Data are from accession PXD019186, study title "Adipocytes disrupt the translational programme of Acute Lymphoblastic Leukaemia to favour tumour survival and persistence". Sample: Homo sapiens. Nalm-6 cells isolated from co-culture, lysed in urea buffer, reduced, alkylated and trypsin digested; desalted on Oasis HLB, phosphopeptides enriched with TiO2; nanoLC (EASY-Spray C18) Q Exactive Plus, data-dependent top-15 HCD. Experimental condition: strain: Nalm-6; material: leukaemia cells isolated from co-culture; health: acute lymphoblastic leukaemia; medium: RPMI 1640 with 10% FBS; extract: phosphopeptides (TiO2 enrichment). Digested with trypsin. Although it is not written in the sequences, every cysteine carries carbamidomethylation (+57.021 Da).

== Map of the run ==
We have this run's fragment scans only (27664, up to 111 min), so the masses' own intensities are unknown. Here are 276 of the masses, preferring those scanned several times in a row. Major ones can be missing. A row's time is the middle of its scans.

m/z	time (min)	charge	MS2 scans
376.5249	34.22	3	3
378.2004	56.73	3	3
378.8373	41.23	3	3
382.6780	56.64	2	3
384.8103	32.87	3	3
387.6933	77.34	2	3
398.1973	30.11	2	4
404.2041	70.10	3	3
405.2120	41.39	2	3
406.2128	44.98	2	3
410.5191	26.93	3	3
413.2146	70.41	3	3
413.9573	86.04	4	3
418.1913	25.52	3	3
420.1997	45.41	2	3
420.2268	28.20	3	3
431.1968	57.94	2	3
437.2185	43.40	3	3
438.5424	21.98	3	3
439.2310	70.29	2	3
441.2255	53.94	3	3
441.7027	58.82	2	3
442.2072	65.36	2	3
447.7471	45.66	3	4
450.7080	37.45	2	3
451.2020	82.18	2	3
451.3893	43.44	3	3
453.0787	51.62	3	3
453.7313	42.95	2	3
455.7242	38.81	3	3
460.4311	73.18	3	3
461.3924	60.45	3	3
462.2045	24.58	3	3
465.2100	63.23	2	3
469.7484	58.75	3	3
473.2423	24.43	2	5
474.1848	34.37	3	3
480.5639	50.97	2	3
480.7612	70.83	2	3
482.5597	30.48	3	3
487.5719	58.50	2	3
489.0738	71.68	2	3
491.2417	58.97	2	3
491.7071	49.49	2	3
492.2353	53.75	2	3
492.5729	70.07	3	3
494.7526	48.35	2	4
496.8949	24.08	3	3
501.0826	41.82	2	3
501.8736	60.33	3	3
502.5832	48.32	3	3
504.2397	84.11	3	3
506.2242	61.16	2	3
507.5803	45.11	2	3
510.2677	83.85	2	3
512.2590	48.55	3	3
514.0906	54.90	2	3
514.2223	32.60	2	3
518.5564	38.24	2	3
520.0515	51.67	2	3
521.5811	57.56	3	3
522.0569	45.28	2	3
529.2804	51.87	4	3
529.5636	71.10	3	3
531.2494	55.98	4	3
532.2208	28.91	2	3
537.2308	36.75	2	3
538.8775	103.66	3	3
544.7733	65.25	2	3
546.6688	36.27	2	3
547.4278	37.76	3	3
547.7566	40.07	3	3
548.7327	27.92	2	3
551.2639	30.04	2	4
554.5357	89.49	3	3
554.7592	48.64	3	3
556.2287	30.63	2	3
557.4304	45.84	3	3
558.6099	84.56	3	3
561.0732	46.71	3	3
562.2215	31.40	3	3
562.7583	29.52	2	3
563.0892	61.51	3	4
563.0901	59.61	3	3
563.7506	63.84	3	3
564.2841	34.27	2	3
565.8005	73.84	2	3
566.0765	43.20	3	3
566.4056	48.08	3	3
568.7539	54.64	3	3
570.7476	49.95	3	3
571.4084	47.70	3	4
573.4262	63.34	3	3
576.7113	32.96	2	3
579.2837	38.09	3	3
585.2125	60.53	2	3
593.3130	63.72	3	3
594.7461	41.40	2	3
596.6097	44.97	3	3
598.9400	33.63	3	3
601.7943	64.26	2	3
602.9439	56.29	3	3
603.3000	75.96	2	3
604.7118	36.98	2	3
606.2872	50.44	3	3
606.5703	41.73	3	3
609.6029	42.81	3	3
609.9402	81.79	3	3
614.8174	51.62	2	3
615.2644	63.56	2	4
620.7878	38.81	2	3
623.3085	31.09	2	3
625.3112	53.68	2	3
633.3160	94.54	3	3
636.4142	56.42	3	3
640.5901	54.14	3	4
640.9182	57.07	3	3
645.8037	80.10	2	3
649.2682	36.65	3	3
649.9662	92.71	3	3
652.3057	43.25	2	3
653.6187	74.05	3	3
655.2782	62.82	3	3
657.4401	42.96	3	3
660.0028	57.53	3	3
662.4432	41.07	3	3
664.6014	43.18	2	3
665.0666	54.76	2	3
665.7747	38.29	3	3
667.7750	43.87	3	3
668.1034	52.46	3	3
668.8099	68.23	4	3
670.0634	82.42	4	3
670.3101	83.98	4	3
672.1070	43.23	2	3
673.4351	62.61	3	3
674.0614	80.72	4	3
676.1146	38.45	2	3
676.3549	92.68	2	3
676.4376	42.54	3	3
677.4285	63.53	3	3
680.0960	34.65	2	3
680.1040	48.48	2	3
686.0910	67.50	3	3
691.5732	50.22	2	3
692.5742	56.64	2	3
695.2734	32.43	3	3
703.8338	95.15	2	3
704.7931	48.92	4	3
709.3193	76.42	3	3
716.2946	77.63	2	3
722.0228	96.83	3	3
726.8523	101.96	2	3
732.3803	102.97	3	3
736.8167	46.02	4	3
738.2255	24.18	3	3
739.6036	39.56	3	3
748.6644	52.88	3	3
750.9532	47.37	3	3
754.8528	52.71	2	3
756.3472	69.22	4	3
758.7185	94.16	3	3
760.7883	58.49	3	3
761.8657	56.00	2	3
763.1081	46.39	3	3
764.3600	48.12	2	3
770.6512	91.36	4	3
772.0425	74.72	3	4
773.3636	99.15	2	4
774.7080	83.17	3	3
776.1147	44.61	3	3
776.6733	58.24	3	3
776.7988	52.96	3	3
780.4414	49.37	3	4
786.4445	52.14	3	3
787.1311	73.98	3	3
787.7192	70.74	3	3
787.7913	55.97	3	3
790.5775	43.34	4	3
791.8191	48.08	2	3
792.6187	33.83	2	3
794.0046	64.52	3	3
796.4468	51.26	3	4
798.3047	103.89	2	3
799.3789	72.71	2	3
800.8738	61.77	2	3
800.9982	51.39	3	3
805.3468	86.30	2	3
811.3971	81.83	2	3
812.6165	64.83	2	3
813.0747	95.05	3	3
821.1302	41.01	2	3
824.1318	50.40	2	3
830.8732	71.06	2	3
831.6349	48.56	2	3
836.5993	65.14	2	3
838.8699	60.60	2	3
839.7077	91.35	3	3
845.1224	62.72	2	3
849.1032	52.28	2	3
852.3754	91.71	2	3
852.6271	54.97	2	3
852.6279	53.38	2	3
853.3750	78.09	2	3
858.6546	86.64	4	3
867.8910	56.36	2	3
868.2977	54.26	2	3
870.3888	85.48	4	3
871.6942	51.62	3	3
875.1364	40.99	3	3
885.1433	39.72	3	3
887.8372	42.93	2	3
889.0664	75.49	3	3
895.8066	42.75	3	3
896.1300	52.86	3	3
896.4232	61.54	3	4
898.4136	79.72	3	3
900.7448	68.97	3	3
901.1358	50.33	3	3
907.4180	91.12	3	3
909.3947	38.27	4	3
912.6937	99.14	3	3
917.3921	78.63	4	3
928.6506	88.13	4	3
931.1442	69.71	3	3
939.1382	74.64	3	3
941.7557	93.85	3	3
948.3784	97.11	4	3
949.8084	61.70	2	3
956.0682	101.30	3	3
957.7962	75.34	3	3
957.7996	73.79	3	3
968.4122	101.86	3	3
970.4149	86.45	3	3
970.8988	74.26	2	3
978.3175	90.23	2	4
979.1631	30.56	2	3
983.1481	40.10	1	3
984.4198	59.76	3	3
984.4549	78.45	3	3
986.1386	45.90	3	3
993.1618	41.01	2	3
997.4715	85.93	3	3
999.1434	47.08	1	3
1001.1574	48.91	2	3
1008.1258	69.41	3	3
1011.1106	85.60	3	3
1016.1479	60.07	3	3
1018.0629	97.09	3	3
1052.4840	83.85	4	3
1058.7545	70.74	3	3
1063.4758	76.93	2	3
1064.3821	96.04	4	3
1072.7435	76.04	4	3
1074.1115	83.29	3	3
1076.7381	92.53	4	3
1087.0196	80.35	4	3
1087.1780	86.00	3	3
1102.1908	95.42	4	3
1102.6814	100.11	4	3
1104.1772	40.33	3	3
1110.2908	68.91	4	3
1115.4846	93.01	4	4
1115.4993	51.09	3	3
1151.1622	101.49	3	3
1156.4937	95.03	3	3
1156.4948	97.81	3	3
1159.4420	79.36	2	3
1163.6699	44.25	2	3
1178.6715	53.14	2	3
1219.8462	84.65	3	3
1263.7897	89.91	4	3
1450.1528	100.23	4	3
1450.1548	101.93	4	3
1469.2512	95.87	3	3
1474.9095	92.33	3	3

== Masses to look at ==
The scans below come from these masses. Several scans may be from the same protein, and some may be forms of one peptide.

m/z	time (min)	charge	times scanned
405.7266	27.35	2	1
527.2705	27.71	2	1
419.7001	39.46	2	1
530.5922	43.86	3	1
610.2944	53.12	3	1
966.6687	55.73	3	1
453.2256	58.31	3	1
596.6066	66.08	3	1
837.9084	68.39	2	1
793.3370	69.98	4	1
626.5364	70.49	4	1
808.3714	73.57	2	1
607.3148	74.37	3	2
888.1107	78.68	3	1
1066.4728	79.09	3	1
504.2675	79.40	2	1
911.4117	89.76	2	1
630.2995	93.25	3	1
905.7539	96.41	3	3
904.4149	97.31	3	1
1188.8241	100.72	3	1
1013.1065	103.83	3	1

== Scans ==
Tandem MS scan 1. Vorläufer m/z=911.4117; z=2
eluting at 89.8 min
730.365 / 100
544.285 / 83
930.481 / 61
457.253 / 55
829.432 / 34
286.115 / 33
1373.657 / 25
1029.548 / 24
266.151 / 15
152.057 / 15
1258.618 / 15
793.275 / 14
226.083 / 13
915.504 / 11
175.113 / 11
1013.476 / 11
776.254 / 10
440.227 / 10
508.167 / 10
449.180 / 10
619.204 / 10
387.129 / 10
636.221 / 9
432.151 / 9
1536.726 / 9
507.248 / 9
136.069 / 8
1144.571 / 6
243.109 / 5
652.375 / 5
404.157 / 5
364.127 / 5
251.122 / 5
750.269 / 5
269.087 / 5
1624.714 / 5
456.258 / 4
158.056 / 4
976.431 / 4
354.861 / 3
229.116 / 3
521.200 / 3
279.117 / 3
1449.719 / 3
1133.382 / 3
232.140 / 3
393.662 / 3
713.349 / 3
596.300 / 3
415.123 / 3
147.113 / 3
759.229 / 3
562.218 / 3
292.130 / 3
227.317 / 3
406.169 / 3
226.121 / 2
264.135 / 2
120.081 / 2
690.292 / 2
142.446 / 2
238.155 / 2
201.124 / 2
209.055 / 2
Candidates, best first: {"(+43.01)-NQYDNDVTVWSPQGR": "strong, 85%"}
Source protein: Proteasome subunit alpha type-1 (PSMA1, P25786)
Labelled peaks:
- 158.056: b1
- 201.124: internal VT
- 226.121: internal PQ
- 232.140: y2
- 264.135: internal QY-CO
- 269.087: b2-NH3
- 286.115: b2
- 292.130: internal QY
- 432.151: b3-NH3
- 440.227: y4-NH3
- 449.180: b3
- 457.253: y4
- 508.167: internal YDND
- 521.200: internal QYDN
- 544.285: y5
- 730.365: y6
- 776.254: b6-NH3
- 793.275: b6
- 829.432: y7
- 930.481: y8
- 1029.548: y9
- 1144.571: y10
- 1258.618: y11
- 1373.657: y12
- 1536.726: y13

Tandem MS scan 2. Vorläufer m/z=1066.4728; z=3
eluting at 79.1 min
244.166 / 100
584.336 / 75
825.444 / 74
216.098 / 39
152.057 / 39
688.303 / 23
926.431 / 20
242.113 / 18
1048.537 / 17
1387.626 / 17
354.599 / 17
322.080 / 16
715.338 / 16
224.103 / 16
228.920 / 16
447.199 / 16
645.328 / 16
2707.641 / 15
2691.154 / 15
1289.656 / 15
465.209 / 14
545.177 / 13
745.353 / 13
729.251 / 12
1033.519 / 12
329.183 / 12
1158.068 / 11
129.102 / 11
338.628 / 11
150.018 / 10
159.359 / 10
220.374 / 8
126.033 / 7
Candidates, best first: {"TNLTSQSSTTNLPGSPGS(+79.97)PGSPGS(+79.97)PGSPGSVPK": "weak, 40%", "TNLTSQSSTTNLPGS(+79.97)PGSPGSPGS(+79.97)PGSPGSVPK": "very weak, 25%", "TNLTS(+79.97)QSSTTNLPGSPGSPGSPGS(+79.97)PGSPGSVPK": "very weak, 10%"}
The fragments leave the site open.
Source protein: Serine/threonine-protein phosphatase 4 regulatory subunit 3A (PPP4R3A, Q6IN85), if the peptide is right
Labelled peaks (first sequence):
- 129.102: y1-H2O
- 216.098: b2
- 224.103: internal PGS-H2O
- 242.113: internal PGS
- 244.166: y2
- 322.080: internal PGS(+79.97)
- 329.183: b3
- 584.336: y6
- 645.328: b6
- 825.444: y9
- 1048.537: y12-H3PO4
- 1289.656: y15-H3PO4
- 1387.626: y15

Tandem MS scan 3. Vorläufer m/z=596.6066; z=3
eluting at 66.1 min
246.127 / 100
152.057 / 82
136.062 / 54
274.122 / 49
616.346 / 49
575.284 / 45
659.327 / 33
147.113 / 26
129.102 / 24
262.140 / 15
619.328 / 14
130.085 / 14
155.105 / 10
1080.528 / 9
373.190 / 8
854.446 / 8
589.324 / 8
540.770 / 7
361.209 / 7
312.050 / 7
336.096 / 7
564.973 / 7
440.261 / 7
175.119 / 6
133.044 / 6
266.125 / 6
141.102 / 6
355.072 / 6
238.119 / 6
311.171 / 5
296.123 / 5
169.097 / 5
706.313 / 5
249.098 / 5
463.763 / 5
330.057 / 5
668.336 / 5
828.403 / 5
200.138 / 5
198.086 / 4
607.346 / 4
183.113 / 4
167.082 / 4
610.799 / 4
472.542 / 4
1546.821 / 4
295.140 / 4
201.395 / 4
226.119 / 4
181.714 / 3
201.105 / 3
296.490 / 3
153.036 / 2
Candidates, best first: {"CLVPAS(+79.97)PEQHVEVDK": "very strong, 99%"}
Source protein: Rho GTPase-activating protein 4 (ARHGAP4, P98171)
Labelled peaks:
- 129.102: y1-H2O
- 130.085: y1-NH3
- 133.044: a1
- 141.102: internal PA-CO
- 147.113: y1
- 169.097: internal PA
- 246.127: a2
- 262.140: y2
- 266.125: internal QH
- 274.122: b2
- 336.096: internal PAS(+79.97)
- 361.209: y3
- 373.190: b3
- 472.542: y12^3+
- 540.770: y9^2+
- 575.284: y10-H3PO4^2+
- 589.324: y5
- 610.799: y11-H3PO4^2+
- 659.327: y12-H3PO4^2+
- 854.446: y7
- 1080.528: y9

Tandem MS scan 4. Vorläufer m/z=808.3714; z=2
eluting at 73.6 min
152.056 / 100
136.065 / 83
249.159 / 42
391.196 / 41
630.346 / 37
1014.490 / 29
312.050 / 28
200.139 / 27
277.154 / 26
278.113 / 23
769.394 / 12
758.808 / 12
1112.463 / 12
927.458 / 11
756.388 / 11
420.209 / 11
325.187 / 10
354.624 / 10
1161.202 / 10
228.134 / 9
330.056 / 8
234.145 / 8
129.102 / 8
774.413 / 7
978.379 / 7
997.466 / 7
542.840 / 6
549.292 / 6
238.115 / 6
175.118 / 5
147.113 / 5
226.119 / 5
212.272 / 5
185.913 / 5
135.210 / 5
Candidates, best first: {"IYNISGNGS(+79.97)PLADSK": "strong, 85%", "IYNIS(+79.97)GNGSPLADSK": "very weak, 10%"}
The fragments leave the site open.
Source protein: Borealin (CDCA8, Q53HL2)
Labelled peaks (first sequence):
- 129.102: y1-H2O
- 147.113: y1
- 234.145: y2
- 249.159: a2
- 277.154: b2
- 391.196: b3
- 420.209: y4
- 630.346: y6
- 756.388: y8-H3PO4
- 927.458: y10-H3PO4
- 1014.490: y11-H3PO4
- 1112.463: y11

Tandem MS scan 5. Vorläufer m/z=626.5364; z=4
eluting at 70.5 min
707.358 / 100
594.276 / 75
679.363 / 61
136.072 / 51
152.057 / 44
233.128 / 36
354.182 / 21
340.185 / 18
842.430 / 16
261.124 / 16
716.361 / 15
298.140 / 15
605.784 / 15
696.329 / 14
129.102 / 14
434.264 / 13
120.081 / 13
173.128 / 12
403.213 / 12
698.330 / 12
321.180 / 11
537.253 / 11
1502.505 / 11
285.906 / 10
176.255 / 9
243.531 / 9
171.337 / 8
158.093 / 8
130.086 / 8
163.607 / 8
Candidates, best first: {"RHQDGLPYIDDS(+79.97)PSSSPHLSSK": "weak, 55%", "RHQDGLPYIDDSPS(+79.97)SSPHLSSK": "very weak, 15%", "RHQDGLPYIDDSPSSS(+79.97)PHLSSK": "very weak, 15%"}
The fragments leave the site open.
Source protein: Breakpoint cluster region protein (BCR, P11274)
Labelled peaks (first sequence):
- 129.102: y1-H2O
- 130.086: y1-NH3
- 233.128: internal PY-CO
- 261.124: internal PY
- 321.180: y3
- 354.182: b6^2+
- 434.264: y4
- 537.253: b4
- 594.276: b5
- 605.784: y12-H3PO4^2+
- 679.363: a6
- 707.358: b6
- 842.430: y8

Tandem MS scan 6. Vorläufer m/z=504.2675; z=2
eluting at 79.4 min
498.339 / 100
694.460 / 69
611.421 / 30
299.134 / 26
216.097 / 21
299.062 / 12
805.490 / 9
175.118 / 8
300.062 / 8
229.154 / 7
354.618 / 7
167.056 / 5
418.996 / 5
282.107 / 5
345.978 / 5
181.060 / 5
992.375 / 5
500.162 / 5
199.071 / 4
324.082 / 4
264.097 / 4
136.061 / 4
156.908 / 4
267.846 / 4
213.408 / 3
Candidates, best first: {"SQT(+79.97)LPIIR": "very strong, 99%"}
Source protein: Dedicator of cytokinesis protein 10 (DOCK10, Q96BY6)
Labelled peaks:
- 175.118: y1
- 199.071: b2-NH3
- 216.097: b2
- 299.134: b3-H3PO4
- 498.339: y4
- 611.421: y5
- 694.460: y6-H3PO4

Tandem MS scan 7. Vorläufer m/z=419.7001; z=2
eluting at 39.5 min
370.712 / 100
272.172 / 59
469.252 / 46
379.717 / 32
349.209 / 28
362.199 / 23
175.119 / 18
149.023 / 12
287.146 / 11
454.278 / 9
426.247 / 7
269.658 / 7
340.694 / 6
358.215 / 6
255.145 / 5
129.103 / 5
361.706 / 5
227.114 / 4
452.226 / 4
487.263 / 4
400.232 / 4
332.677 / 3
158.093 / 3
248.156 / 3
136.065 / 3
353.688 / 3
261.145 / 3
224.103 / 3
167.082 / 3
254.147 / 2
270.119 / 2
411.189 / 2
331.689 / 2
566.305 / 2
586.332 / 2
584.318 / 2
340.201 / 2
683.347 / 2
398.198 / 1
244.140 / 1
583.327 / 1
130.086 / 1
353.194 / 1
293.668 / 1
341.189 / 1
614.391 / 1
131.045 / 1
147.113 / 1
Candidates, best first: {"SRVGS(+79.97)PR": "strong, 95%"}
Source protein: Astrotactin-1 (ASTN1, O14525)
Labelled peaks:
- 158.093: y1-NH3
- 175.119: y1
- 227.114: b2-NH3
- 244.140: b2
- 255.145: y2-NH3
- 272.172: y2
- 341.189: y3-H3PO4
- 370.712: prec-H3PO4^2+
- 400.232: b4
- 411.189: prec-NH3^2+
- 469.252: b5-H3PO4
- 566.305: b6-H3PO4

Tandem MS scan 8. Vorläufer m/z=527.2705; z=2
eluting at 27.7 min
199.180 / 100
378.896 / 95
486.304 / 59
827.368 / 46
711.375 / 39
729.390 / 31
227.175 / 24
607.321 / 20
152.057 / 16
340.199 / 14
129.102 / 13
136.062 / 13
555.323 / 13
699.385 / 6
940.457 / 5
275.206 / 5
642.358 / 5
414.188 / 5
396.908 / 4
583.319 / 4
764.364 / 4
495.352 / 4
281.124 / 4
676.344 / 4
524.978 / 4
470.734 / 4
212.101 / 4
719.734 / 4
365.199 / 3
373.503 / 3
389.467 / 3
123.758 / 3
Candidates, best first: {"IISSS(+79.97)PNKK": "strong, 95%"}
Source protein: Zinc finger protein 507 (ZNF507, Q8TCN5)
Labelled peaks:
- 129.102: y1-H2O
- 199.180: a2
- 212.101: internal PN
- 227.175: b2
- 275.206: y2
- 340.199: internal PNK
- 365.199: y7-H3PO4^2+
- 414.188: y7^2+
- 470.734: y8^2+
- 486.304: y4
- 555.323: y5-H3PO4
- 642.358: y6-H3PO4
- 729.390: y7-H3PO4
- 827.368: y7
- 940.457: y8

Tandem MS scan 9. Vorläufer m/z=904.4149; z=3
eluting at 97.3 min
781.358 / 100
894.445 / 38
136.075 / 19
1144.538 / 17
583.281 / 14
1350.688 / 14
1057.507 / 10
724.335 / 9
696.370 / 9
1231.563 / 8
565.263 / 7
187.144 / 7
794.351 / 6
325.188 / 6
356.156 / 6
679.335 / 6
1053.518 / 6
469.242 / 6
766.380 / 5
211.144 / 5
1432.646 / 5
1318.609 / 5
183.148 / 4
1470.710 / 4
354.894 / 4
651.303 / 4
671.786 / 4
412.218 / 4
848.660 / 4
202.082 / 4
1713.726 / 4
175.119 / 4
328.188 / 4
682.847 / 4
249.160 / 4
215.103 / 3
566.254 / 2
Candidates, best first: {"S(+79.97)TGQLNLSTSPINSSSYLGYNSNAR": "moderate, 65%", "ST(+79.97)GQLNLSTSPINSSSYLGYNSNAR": "very weak, 35%"}
The fragments leave the site open.
Source protein: Protein furry homolog-like (FRYL, O94915)
Labelled peaks (first sequence):
- 136.075: imm. Y
- 175.119: y1
- 183.148: internal PI-CO
- 202.082: internal NS
- 211.144: internal PI
- 325.188: internal PIN
- 356.156: b4-H3PO4
- 412.218: internal SPIN
- 469.242: b5-H3PO4
- 583.281: b6-H3PO4
- 696.370: b7-H3PO4
- 724.335: y6
- 781.358: y7
- 794.351: b7
- 894.445: y8
- 1057.507: y9
- 1144.538: y10
- 1231.563: y11
- 1318.609: y12
- 1432.646: y13

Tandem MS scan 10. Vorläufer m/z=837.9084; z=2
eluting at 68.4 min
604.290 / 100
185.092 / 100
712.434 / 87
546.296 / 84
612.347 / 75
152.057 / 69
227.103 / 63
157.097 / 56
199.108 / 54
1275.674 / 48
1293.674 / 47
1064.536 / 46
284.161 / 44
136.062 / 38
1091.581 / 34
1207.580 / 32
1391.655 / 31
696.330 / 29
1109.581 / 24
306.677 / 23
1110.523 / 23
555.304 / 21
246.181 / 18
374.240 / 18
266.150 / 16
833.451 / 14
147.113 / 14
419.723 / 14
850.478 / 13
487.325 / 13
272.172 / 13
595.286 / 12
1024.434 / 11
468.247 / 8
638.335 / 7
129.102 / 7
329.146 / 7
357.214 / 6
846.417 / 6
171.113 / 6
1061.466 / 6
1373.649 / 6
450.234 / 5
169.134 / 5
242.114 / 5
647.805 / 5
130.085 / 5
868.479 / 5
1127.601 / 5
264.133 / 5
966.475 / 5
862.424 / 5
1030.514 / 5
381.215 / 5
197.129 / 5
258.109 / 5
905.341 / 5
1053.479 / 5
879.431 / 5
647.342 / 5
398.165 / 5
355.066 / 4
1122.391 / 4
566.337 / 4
Candidates, best first: {"SPVPSPGSSS(+79.97)PQLQVK": "strong, 90%", "SPVPSPGSS(+79.97)SPQLQVK": "very weak, 10%"}
The fragments leave the site open.
Source protein: MICAL-like protein 1 (MICALL1, Q8N3F8)
Labelled peaks (first sequence):
- 129.102: y1-H2O
- 130.085: y1-NH3
- 147.113: y1
- 157.097: a2
- 169.134: internal PV-CO
- 185.092: b2
- 197.129: internal PV
- 242.114: internal SPG
- 246.181: y2
- 266.150: b3-H2O
- 284.161: b3
- 329.146: internal SPGS
- 357.214: y3-NH3
- 374.240: y3
- 381.215: b4
- 450.234: b5-H2O
- 468.247: b5
- 487.325: y4
- 555.304: y11-H3PO4^2+
- 595.286: y11-H2O^2+
- 604.290: y11^2+
- 647.342: y13-H3PO4^2+
- 647.805: y12^2+
- 696.330: y13^2+
- 712.434: y6
- 868.479: y8-H3PO4
- 879.431: y7
- 966.475: y8
- 1109.581: y11-H3PO4
- 1110.523: y10
- 1207.580: y11
- 1293.674: y13-H3PO4
- 1373.649: y13-H2O
- 1391.655: y13

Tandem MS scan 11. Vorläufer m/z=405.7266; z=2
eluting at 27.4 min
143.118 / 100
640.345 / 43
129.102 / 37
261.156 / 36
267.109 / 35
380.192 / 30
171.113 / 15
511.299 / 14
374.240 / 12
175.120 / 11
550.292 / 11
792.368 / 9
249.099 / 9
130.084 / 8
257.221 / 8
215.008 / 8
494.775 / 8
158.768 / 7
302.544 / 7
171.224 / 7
Candidates, best first: {"AVEHINK": "strong, 90%"}
Source protein: Alpha-enolase (ENO1, P06733)
Labelled peaks:
- 129.102: y1-H2O
- 130.084: y1-NH3
- 143.118: a2
- 171.113: b2
- 249.099: internal EH-H2O
- 261.156: y2
- 267.109: internal EH
- 374.240: y3
- 380.192: internal EHI
- 511.299: y4
- 640.345: y5

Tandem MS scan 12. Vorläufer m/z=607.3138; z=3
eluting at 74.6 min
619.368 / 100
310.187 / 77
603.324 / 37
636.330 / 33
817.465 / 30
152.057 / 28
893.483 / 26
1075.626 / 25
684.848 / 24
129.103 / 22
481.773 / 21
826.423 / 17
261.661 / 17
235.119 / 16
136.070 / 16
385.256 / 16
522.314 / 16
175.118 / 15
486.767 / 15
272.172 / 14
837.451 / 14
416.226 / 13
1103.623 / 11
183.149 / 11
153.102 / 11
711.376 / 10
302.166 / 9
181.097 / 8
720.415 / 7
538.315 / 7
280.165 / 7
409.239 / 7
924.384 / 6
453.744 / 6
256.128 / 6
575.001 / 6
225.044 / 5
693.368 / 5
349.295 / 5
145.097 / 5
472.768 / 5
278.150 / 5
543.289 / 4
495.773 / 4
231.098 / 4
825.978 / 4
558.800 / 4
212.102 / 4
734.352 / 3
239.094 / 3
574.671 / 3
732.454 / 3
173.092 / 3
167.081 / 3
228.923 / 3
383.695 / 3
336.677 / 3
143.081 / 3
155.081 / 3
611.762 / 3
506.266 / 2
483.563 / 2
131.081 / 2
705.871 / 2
Candidates, best first: {"IIYGDPVT(+79.97)FLPHLPR at M+2": "very weak, 35%", "AASDIAMTELPPTHPIR": "very weak, 20%", "IIY(+79.97)GDPVTFLPHLPR at M+2": "very weak, 10%"}
Source protein: E3 ubiquitin-protein ligase RNF213 (RNF213, Q63HN8), if the peptide is right
Labelled peaks (first sequence):
- 175.118: y1
- 261.661: y4^2+
- 272.172: y2
- 310.187: y5^2+
- 385.256: y3
- 522.314: y4
- 619.368: y5
- 732.454: y6

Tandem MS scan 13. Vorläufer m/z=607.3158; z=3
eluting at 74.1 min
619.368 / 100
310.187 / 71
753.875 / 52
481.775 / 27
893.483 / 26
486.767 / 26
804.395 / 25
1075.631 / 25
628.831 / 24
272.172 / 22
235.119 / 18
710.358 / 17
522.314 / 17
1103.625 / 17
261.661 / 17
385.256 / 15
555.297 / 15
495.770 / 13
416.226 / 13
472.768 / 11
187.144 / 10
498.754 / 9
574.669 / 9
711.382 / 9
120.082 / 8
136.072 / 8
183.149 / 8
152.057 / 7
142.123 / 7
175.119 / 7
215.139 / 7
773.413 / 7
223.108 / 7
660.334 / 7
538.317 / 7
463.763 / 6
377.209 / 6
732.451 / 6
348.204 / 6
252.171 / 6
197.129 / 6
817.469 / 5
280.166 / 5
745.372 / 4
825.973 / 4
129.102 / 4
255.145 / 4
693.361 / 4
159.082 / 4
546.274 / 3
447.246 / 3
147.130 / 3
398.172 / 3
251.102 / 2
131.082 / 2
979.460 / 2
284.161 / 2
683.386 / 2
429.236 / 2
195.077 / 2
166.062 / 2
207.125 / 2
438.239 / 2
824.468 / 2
Candidates, best first: {"IIYGDPVT(+79.97)FLPHLPR at M+2": "strong, 95%"}
Source protein: E3 ubiquitin-protein ligase RNF213 (RNF213, Q63HN8)
Labelled peaks:
- 120.082: imm. F
- 175.119: y1
- 197.129: internal PV
- 207.125: internal PH-CO
- 235.119: internal PH
- 255.145: y2-NH3
- 261.661: y4^2+
- 272.172: y2
- 310.187: y5^2+
- 348.204: internal LPH
- 385.256: y3
- 522.314: y4
- 619.368: y5
- 628.831: y10^2+
- 732.451: y6

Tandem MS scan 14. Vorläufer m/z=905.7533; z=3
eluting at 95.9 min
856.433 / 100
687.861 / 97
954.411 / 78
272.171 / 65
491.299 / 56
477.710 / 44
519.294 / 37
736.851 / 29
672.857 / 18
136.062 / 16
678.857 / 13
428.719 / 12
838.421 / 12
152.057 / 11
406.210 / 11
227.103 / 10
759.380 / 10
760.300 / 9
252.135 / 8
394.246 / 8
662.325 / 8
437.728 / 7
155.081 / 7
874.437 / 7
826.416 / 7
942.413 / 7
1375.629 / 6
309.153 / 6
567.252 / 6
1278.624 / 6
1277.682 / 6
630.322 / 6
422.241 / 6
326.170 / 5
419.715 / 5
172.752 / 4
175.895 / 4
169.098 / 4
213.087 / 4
Candidates, best first: {"ETIQGTGSWGPEPPGPGIPPAYSS(+79.97)PR": "weak, 55%", "ETIQGTGSWGPEPPGPGIPPAYS(+79.97)SPR": "very weak, 5%"}
The fragments leave the site open.
Source protein: Sentrin-specific protease 3 (SENP3, Q9H4L4), if the peptide is right
Labelled peaks (first sequence):
- 155.081: internal GP
- 169.098: internal PA
- 213.087: b2-H2O
- 227.103: internal PE
- 252.135: internal PPG
- 272.171: y2
- 309.153: internal PGPG
- 326.170: b3-H2O
- 406.210: internal PPGPG
- 422.241: internal PGPGI
- 428.719: y8-H3PO4^2+
- 477.710: y8^2+
- 519.294: internal PPGPGI
- 662.325: y6-H3PO4
- 687.861: y14-H3PO4^2+
- 736.851: y14^2+
- 759.380: y7-H3PO4
- 760.300: y6
- 856.433: y8-H3PO4
- 942.413: b9-H2O
- 954.411: y8
- 1277.682: y13-H3PO4
- 1375.629: y13

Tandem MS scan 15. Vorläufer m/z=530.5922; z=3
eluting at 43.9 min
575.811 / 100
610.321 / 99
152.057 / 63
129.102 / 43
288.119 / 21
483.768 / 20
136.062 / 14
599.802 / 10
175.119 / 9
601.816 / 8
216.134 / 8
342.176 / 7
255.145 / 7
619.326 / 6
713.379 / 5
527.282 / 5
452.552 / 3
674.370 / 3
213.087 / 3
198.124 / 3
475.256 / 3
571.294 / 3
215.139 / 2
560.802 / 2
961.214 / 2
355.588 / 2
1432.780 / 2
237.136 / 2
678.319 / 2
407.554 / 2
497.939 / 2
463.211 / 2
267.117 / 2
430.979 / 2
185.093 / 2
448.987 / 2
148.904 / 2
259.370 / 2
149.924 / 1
Candidates, best first: {"GSKS(+79.97)PSPRPNMPVR": "strong, 95%"}
Source protein: 3'-5' RNA helicase YTHDC2 (YTHDC2, Q9H6S0)
Labelled peaks:
- 175.119: y1
- 185.093: internal PS
- 198.124: internal SK-H2O
- 216.134: internal SK
- 255.145: b3-H2O
- 342.176: b4-H3PO4
- 475.256: y8-NH3^2+
- 483.768: y8^2+
- 527.282: y9^2+
- 575.811: y10^2+
- 610.321: y11-H3PO4^2+
- 674.370: y12-H3PO4^2+
- 713.379: y6

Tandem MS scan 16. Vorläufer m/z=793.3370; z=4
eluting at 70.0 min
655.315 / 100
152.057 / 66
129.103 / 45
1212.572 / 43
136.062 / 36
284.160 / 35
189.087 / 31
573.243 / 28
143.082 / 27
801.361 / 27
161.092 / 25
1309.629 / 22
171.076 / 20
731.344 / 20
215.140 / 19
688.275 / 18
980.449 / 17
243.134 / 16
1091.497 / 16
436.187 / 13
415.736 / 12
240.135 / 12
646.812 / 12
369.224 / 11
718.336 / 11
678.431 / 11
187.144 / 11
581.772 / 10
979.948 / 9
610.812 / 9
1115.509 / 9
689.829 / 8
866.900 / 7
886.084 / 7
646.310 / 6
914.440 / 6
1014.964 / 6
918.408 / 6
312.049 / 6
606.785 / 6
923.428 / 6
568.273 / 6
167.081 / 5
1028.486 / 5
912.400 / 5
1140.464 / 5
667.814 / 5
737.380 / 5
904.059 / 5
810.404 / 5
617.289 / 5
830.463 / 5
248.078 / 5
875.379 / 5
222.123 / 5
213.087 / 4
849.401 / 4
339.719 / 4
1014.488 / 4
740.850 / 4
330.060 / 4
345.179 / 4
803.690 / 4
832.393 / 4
Candidates, best first: {"STLESEKPGS(+79.97)PEAAETS(+79.97)PPSNIIDHCEK": "weak, 55%", "STLES(+79.97)EKPGSPEAAETS(+79.97)PPSNIIDHCEK": "very weak, 15%", "STLES(+79.97)EKPGS(+79.97)PEAAETSPPSNIIDHCEK": "very weak, 15%"}
The fragments leave the site open.
Source protein: Remodeling and spacing factor 1 (RSF1, Q96T23), if the peptide is right
Labelled peaks (first sequence):
- 129.103: y1-H2O
- 143.082: internal AA
- 161.092: a2
- 171.076: b2-H2O
- 187.144: internal TL-CO
- 189.087: b2
- 215.140: internal TL
- 243.134: internal LE
- 284.160: b3-H2O
- 345.179: internal SEK
- 436.187: y3
- 573.243: y4
- 606.785: y10^2+
- 646.310: y11-H2O^2+
- 646.812: y11-NH3^2+
- 655.315: y11^2+
- 688.275: y5
- 689.829: y12-H3PO4^2+
- 801.361: y6
- 912.400: b25^3+
- 914.440: y7
- 1028.486: y8
- 1115.509: y9
- 1212.572: y10
- 1309.629: y11

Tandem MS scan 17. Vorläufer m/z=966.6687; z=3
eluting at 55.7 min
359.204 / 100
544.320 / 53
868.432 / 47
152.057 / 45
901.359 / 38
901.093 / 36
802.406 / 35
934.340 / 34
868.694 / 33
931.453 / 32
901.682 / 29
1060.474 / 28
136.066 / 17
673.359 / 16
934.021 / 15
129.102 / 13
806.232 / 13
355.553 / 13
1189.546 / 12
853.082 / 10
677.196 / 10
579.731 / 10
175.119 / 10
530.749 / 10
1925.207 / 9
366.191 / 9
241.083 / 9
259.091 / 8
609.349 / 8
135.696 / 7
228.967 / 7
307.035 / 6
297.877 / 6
Candidates, best first: {"GRS(+79.97)TDEY(+79.97)S(+79.97)EADEEEEEEEGKPSR": "very weak, 35%", "GRST(+79.97)DEY(+79.97)S(+79.97)EADEEEEEEEGKPSR": "very weak, 20%", "GRS(+79.97)T(+79.97)DEYS(+79.97)EADEEEEEEEGKPSR": "very weak, 15%", "GRS(+79.97)T(+79.97)DEY(+79.97)SEADEEEEEEEGKPSR": "very weak, 15%"}
The fragments leave the site open.
Source protein: Remodeling and spacing factor 1 (RSF1, Q96T23)
Labelled peaks (first sequence):
- 175.119: y1
- 241.083: internal EE-H2O
- 259.091: internal EE
- 359.204: y3
- 530.749: y9^2+
- 544.320: y5
- 673.359: y6
- 802.406: y7
- 931.453: y8

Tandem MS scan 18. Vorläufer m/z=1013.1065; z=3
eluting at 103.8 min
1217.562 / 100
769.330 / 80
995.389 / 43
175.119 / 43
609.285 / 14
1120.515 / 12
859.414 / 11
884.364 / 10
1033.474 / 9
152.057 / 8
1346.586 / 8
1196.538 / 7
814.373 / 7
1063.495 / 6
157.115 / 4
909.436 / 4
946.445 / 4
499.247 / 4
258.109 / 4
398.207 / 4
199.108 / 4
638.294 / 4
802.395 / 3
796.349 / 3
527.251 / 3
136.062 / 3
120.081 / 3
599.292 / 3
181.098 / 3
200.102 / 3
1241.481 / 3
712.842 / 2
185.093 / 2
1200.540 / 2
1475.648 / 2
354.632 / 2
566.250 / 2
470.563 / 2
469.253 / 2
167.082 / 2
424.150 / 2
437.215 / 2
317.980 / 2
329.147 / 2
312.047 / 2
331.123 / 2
Candidates, best first: {"AIGSGESET(+79.97)PPSTPTAQEPSSSGGFEFFR": "weak, 45%", "AIGS(+79.97)GESETPPSTPTAQEPSSSGGFEFFR": "very weak, 20%", "AIGSGES(+79.97)ETPPSTPTAQEPSSSGGFEFFR": "very weak, 20%"}
The fragments leave the site open.
Source protein: Guanine nucleotide exchange factor subunit RIC1 (RIC1, Q4ADV7)
Labelled peaks (first sequence):
- 120.081: imm. F
- 167.082: internal PS-H2O
- 175.119: y1
- 181.098: internal TP-H2O
- 185.093: internal PS
- 199.108: internal TP
- 200.102: internal AQ
- 258.109: internal QE
- 329.147: internal AQE
- 331.123: internal GSGE
- 398.207: internal PTAQ
- 469.253: y3
- 527.251: internal PTAQE
- 609.285: y11^2+
- 802.395: y6
- 814.373: b9-H3PO4
- 859.414: y7
- 946.445: y8
- 1033.474: y9
- 1063.495: y20^2+
- 1120.515: y10
- 1196.538: b13-H3PO4
- 1200.540: y11-NH3
- 1217.562: y11
- 1346.586: y12

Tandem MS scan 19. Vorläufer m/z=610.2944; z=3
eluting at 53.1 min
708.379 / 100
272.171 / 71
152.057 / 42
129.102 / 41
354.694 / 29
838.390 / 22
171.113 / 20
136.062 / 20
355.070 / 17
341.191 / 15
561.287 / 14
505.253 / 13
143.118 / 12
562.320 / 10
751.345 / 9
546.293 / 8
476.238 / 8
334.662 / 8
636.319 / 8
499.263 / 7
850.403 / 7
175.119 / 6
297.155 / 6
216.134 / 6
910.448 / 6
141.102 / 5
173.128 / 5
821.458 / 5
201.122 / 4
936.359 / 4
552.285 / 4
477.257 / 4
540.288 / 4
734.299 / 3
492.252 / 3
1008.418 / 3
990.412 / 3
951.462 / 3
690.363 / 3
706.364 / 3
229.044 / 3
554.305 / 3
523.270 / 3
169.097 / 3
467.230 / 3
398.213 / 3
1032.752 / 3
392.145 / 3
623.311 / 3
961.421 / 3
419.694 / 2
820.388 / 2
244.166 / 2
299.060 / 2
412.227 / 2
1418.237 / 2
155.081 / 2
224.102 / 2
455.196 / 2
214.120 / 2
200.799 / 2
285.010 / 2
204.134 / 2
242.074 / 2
Candidates, best first: {"MSKPGS(+79.97)PGSVIPAQAHGK": "weak, 60%", "MS(+79.97)KPGSPGSVIPAQAHGK": "very weak, 15%", "MSKPGSPGS(+79.97)VIPAQAHGK": "very weak, 15%"}
The fragments leave the site open.
Source protein: Inactive histone-lysine N-methyltransferase 2E (KMT2E, Q8IZD2)
Labelled peaks (first sequence):
- 129.102: y1-H2O
- 204.134: y2
- 297.155: internal PAQ
- 341.191: y3
- 354.694: y7^2+
- 412.227: y4
- 505.253: internal PAQAH
- 523.270: y5-NH3
- 540.288: y5
- 708.379: y7
- 821.458: y8
- 910.448: b10-H3PO4
- 990.412: b10-H2O
- 1008.418: b10

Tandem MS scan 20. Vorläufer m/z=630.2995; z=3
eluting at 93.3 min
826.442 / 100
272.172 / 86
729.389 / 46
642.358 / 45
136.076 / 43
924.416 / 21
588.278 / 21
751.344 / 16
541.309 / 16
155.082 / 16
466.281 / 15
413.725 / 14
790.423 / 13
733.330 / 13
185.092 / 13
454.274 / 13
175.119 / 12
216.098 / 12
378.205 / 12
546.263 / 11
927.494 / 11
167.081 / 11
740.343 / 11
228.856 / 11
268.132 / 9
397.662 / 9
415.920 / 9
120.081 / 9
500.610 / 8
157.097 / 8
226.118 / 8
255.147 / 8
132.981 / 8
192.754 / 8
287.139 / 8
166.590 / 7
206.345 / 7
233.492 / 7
Candidates, best first: {"GPASQFYITPSTSLS(+79.97)PR": "very strong, 98%"}
Source protein: YLP motif-containing protein 1 (YLPM1, P49750)
Labelled peaks:
- 120.081: imm. F
- 136.076: imm. Y
- 155.082: b2
- 157.097: internal PS-CO
- 167.081: internal PS-H2O
- 175.119: y1
- 185.092: internal PS
- 216.098: internal SQ
- 226.118: b3
- 255.147: y2-NH3
- 272.172: y2
- 378.205: internal YIT
- 413.725: y8-H3PO4^2+
- 454.274: y4-H3PO4
- 541.309: y5-H3PO4
- 588.278: b6
- 642.358: y6-H3PO4
- 729.389: y7-H3PO4
- 733.330: b7-H2O
- 740.343: y6
- 751.344: b7
- 826.442: y8-H3PO4
- 924.416: y8
- 927.494: y9-H3PO4

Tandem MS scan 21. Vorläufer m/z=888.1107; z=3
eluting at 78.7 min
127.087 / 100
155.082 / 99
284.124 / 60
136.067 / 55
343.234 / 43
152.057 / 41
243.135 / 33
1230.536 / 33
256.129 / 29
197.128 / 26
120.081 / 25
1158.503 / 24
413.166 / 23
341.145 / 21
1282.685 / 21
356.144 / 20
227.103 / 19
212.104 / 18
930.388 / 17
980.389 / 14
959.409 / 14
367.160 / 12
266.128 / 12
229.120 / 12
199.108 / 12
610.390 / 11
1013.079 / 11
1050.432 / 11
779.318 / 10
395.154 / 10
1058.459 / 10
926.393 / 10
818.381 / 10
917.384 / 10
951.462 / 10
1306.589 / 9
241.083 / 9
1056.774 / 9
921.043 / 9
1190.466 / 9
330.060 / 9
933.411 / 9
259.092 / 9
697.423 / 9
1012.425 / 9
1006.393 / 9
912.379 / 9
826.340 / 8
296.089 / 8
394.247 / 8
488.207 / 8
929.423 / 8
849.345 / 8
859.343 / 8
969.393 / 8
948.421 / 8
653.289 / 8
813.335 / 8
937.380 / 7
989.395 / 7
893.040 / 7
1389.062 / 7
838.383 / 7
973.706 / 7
Candidates, best first: no confident match

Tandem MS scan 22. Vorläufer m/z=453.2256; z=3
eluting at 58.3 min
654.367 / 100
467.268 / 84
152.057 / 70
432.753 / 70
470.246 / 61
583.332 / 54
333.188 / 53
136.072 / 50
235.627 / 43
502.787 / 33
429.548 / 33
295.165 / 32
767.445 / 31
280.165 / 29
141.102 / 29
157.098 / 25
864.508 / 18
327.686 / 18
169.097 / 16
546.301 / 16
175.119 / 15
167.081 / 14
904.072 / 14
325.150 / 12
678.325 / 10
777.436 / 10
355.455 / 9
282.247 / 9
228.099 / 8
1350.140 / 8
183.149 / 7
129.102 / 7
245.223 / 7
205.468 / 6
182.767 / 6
Candidates, best first: {"APSAS(+79.97)PLALHASR": "very strong, 99%"}
Source protein: MICAL-like protein 1 (MICALL1, Q8N3F8)
Labelled peaks:
- 141.102: a2
- 169.097: b2
- 175.119: y1
- 235.627: y4^2+
- 327.686: y6^2+
- 333.188: y3
- 429.548: y12^3+
- 432.753: y8^2+
- 467.268: y9-H3PO4^2+
- 470.246: y4
- 502.787: y10-H3PO4^2+
- 546.301: y11-H3PO4^2+
- 583.332: y5
- 654.367: y6
- 767.445: y7
- 864.508: y8

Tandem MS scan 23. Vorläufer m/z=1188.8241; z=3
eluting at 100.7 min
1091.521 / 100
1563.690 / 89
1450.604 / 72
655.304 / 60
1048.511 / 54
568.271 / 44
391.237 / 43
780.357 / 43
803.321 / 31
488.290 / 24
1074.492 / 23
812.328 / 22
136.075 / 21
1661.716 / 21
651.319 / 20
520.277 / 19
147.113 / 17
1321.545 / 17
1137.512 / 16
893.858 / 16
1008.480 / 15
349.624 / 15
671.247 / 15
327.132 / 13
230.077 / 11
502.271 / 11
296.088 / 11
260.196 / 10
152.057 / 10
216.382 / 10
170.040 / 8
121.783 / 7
Candidates, best first: {"STEHLSPNDNENDTSYVIES(+79.97)DEDLEMEMLK": "strong, 90%"}
Source protein: Bifunctional 3'-5' exonuclease/ATP-dependent helicase WRN (WRN, Q14191)
Labelled peaks:
- 136.075: imm. Y
- 147.113: y1
- 230.077: internal ND
- 260.196: y2
- 327.132: internal PND
- 391.237: y3
- 502.271: y4-H2O
- 520.277: y4
- 568.271: b5
- 651.319: y5
- 655.304: b6
- 780.357: y6
- 812.328: b15-H2O^2+
- 893.858: b16-H2O^2+
- 1008.480: y8
- 1137.512: y9
- 1450.604: y12-H3PO4
- 1563.690: y13-H3PO4

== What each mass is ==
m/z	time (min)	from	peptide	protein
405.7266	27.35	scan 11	AVEHINK	ENO1
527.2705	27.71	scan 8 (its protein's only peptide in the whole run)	IISSS(+79.97)PNKK	ZNF507 (rests on one peptide)
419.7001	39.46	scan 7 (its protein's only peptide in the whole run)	SRVGS(+79.97)PR	ASTN1 (rests on one peptide)
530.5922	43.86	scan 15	GSKS(+79.97)PSPRPNMPVR	YTHDC2
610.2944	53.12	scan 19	MSKPGS(+79.97)PGSVIPAQAHGK (site uncertain)	KMT2E
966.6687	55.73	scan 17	GRS(+79.97)TDEY(+79.97)S(+79.97)EADEEEEEEEGKPSR (site uncertain)	RSF1
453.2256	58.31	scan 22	APSAS(+79.97)PLALHASR	MICALL1
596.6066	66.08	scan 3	CLVPAS(+79.97)PEQHVEVDK	ARHGAP4
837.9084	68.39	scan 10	SPVPSPGSSS(+79.97)PQLQVK (site uncertain)	MICALL1
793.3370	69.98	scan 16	STLESEKPGS(+79.97)PEAAETS(+79.97)PPSNIIDHCEK (uncertain)	RSF1, if the peptide is right
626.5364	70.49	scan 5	RHQDGLPYIDDS(+79.97)PSSSPHLSSK (site uncertain)	BCR
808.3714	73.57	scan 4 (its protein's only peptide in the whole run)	IYNISGNGS(+79.97)PLADSK (site uncertain)	CDCA8 (rests on one peptide)
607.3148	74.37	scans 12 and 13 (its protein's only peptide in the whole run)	IIYGDPVT(+79.97)FLPHLPR at M+2	RNF213 (rests on one peptide)
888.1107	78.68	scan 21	unknown	-
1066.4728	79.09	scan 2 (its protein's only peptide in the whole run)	TNLTSQSSTTNLPGSPGS(+79.97)PGSPGS(+79.97)PGSPGSVPK (only a guess)	PPP4R3A, if the peptide is right (rests on one peptide)
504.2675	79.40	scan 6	SQT(+79.97)LPIIR	DOCK10
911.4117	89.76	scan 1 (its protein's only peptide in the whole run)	(+43.01)-NQYDNDVTVWSPQGR	PSMA1 (rests on one peptide)
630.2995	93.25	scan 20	GPASQFYITPSTSLS(+79.97)PR	YLPM1
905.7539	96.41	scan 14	ETIQGTGSWGPEPPGPGIPPAYSS(+79.97)PR (uncertain)	SENP3, if the peptide is right
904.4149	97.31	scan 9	S(+79.97)TGQLNLSTSPINSSSYLGYNSNAR (site uncertain)	FRYL
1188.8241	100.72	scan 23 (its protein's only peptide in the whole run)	STEHLSPNDNENDTSYVIES(+79.97)DEDLEMEMLK	WRN (rests on one peptide)
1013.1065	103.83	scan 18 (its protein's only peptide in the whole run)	AIGSGESET(+79.97)PPSTPTAQEPSSSGGFEFFR (site uncertain)	RIC1 (rests on one peptide)

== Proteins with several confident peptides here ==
- Scans 10 and 22: 2 peptides of MICAL-like protein 1 (MICALL1, Q8N3F8). These scans cover residues 482-494 and 612-627 of its 863 residues.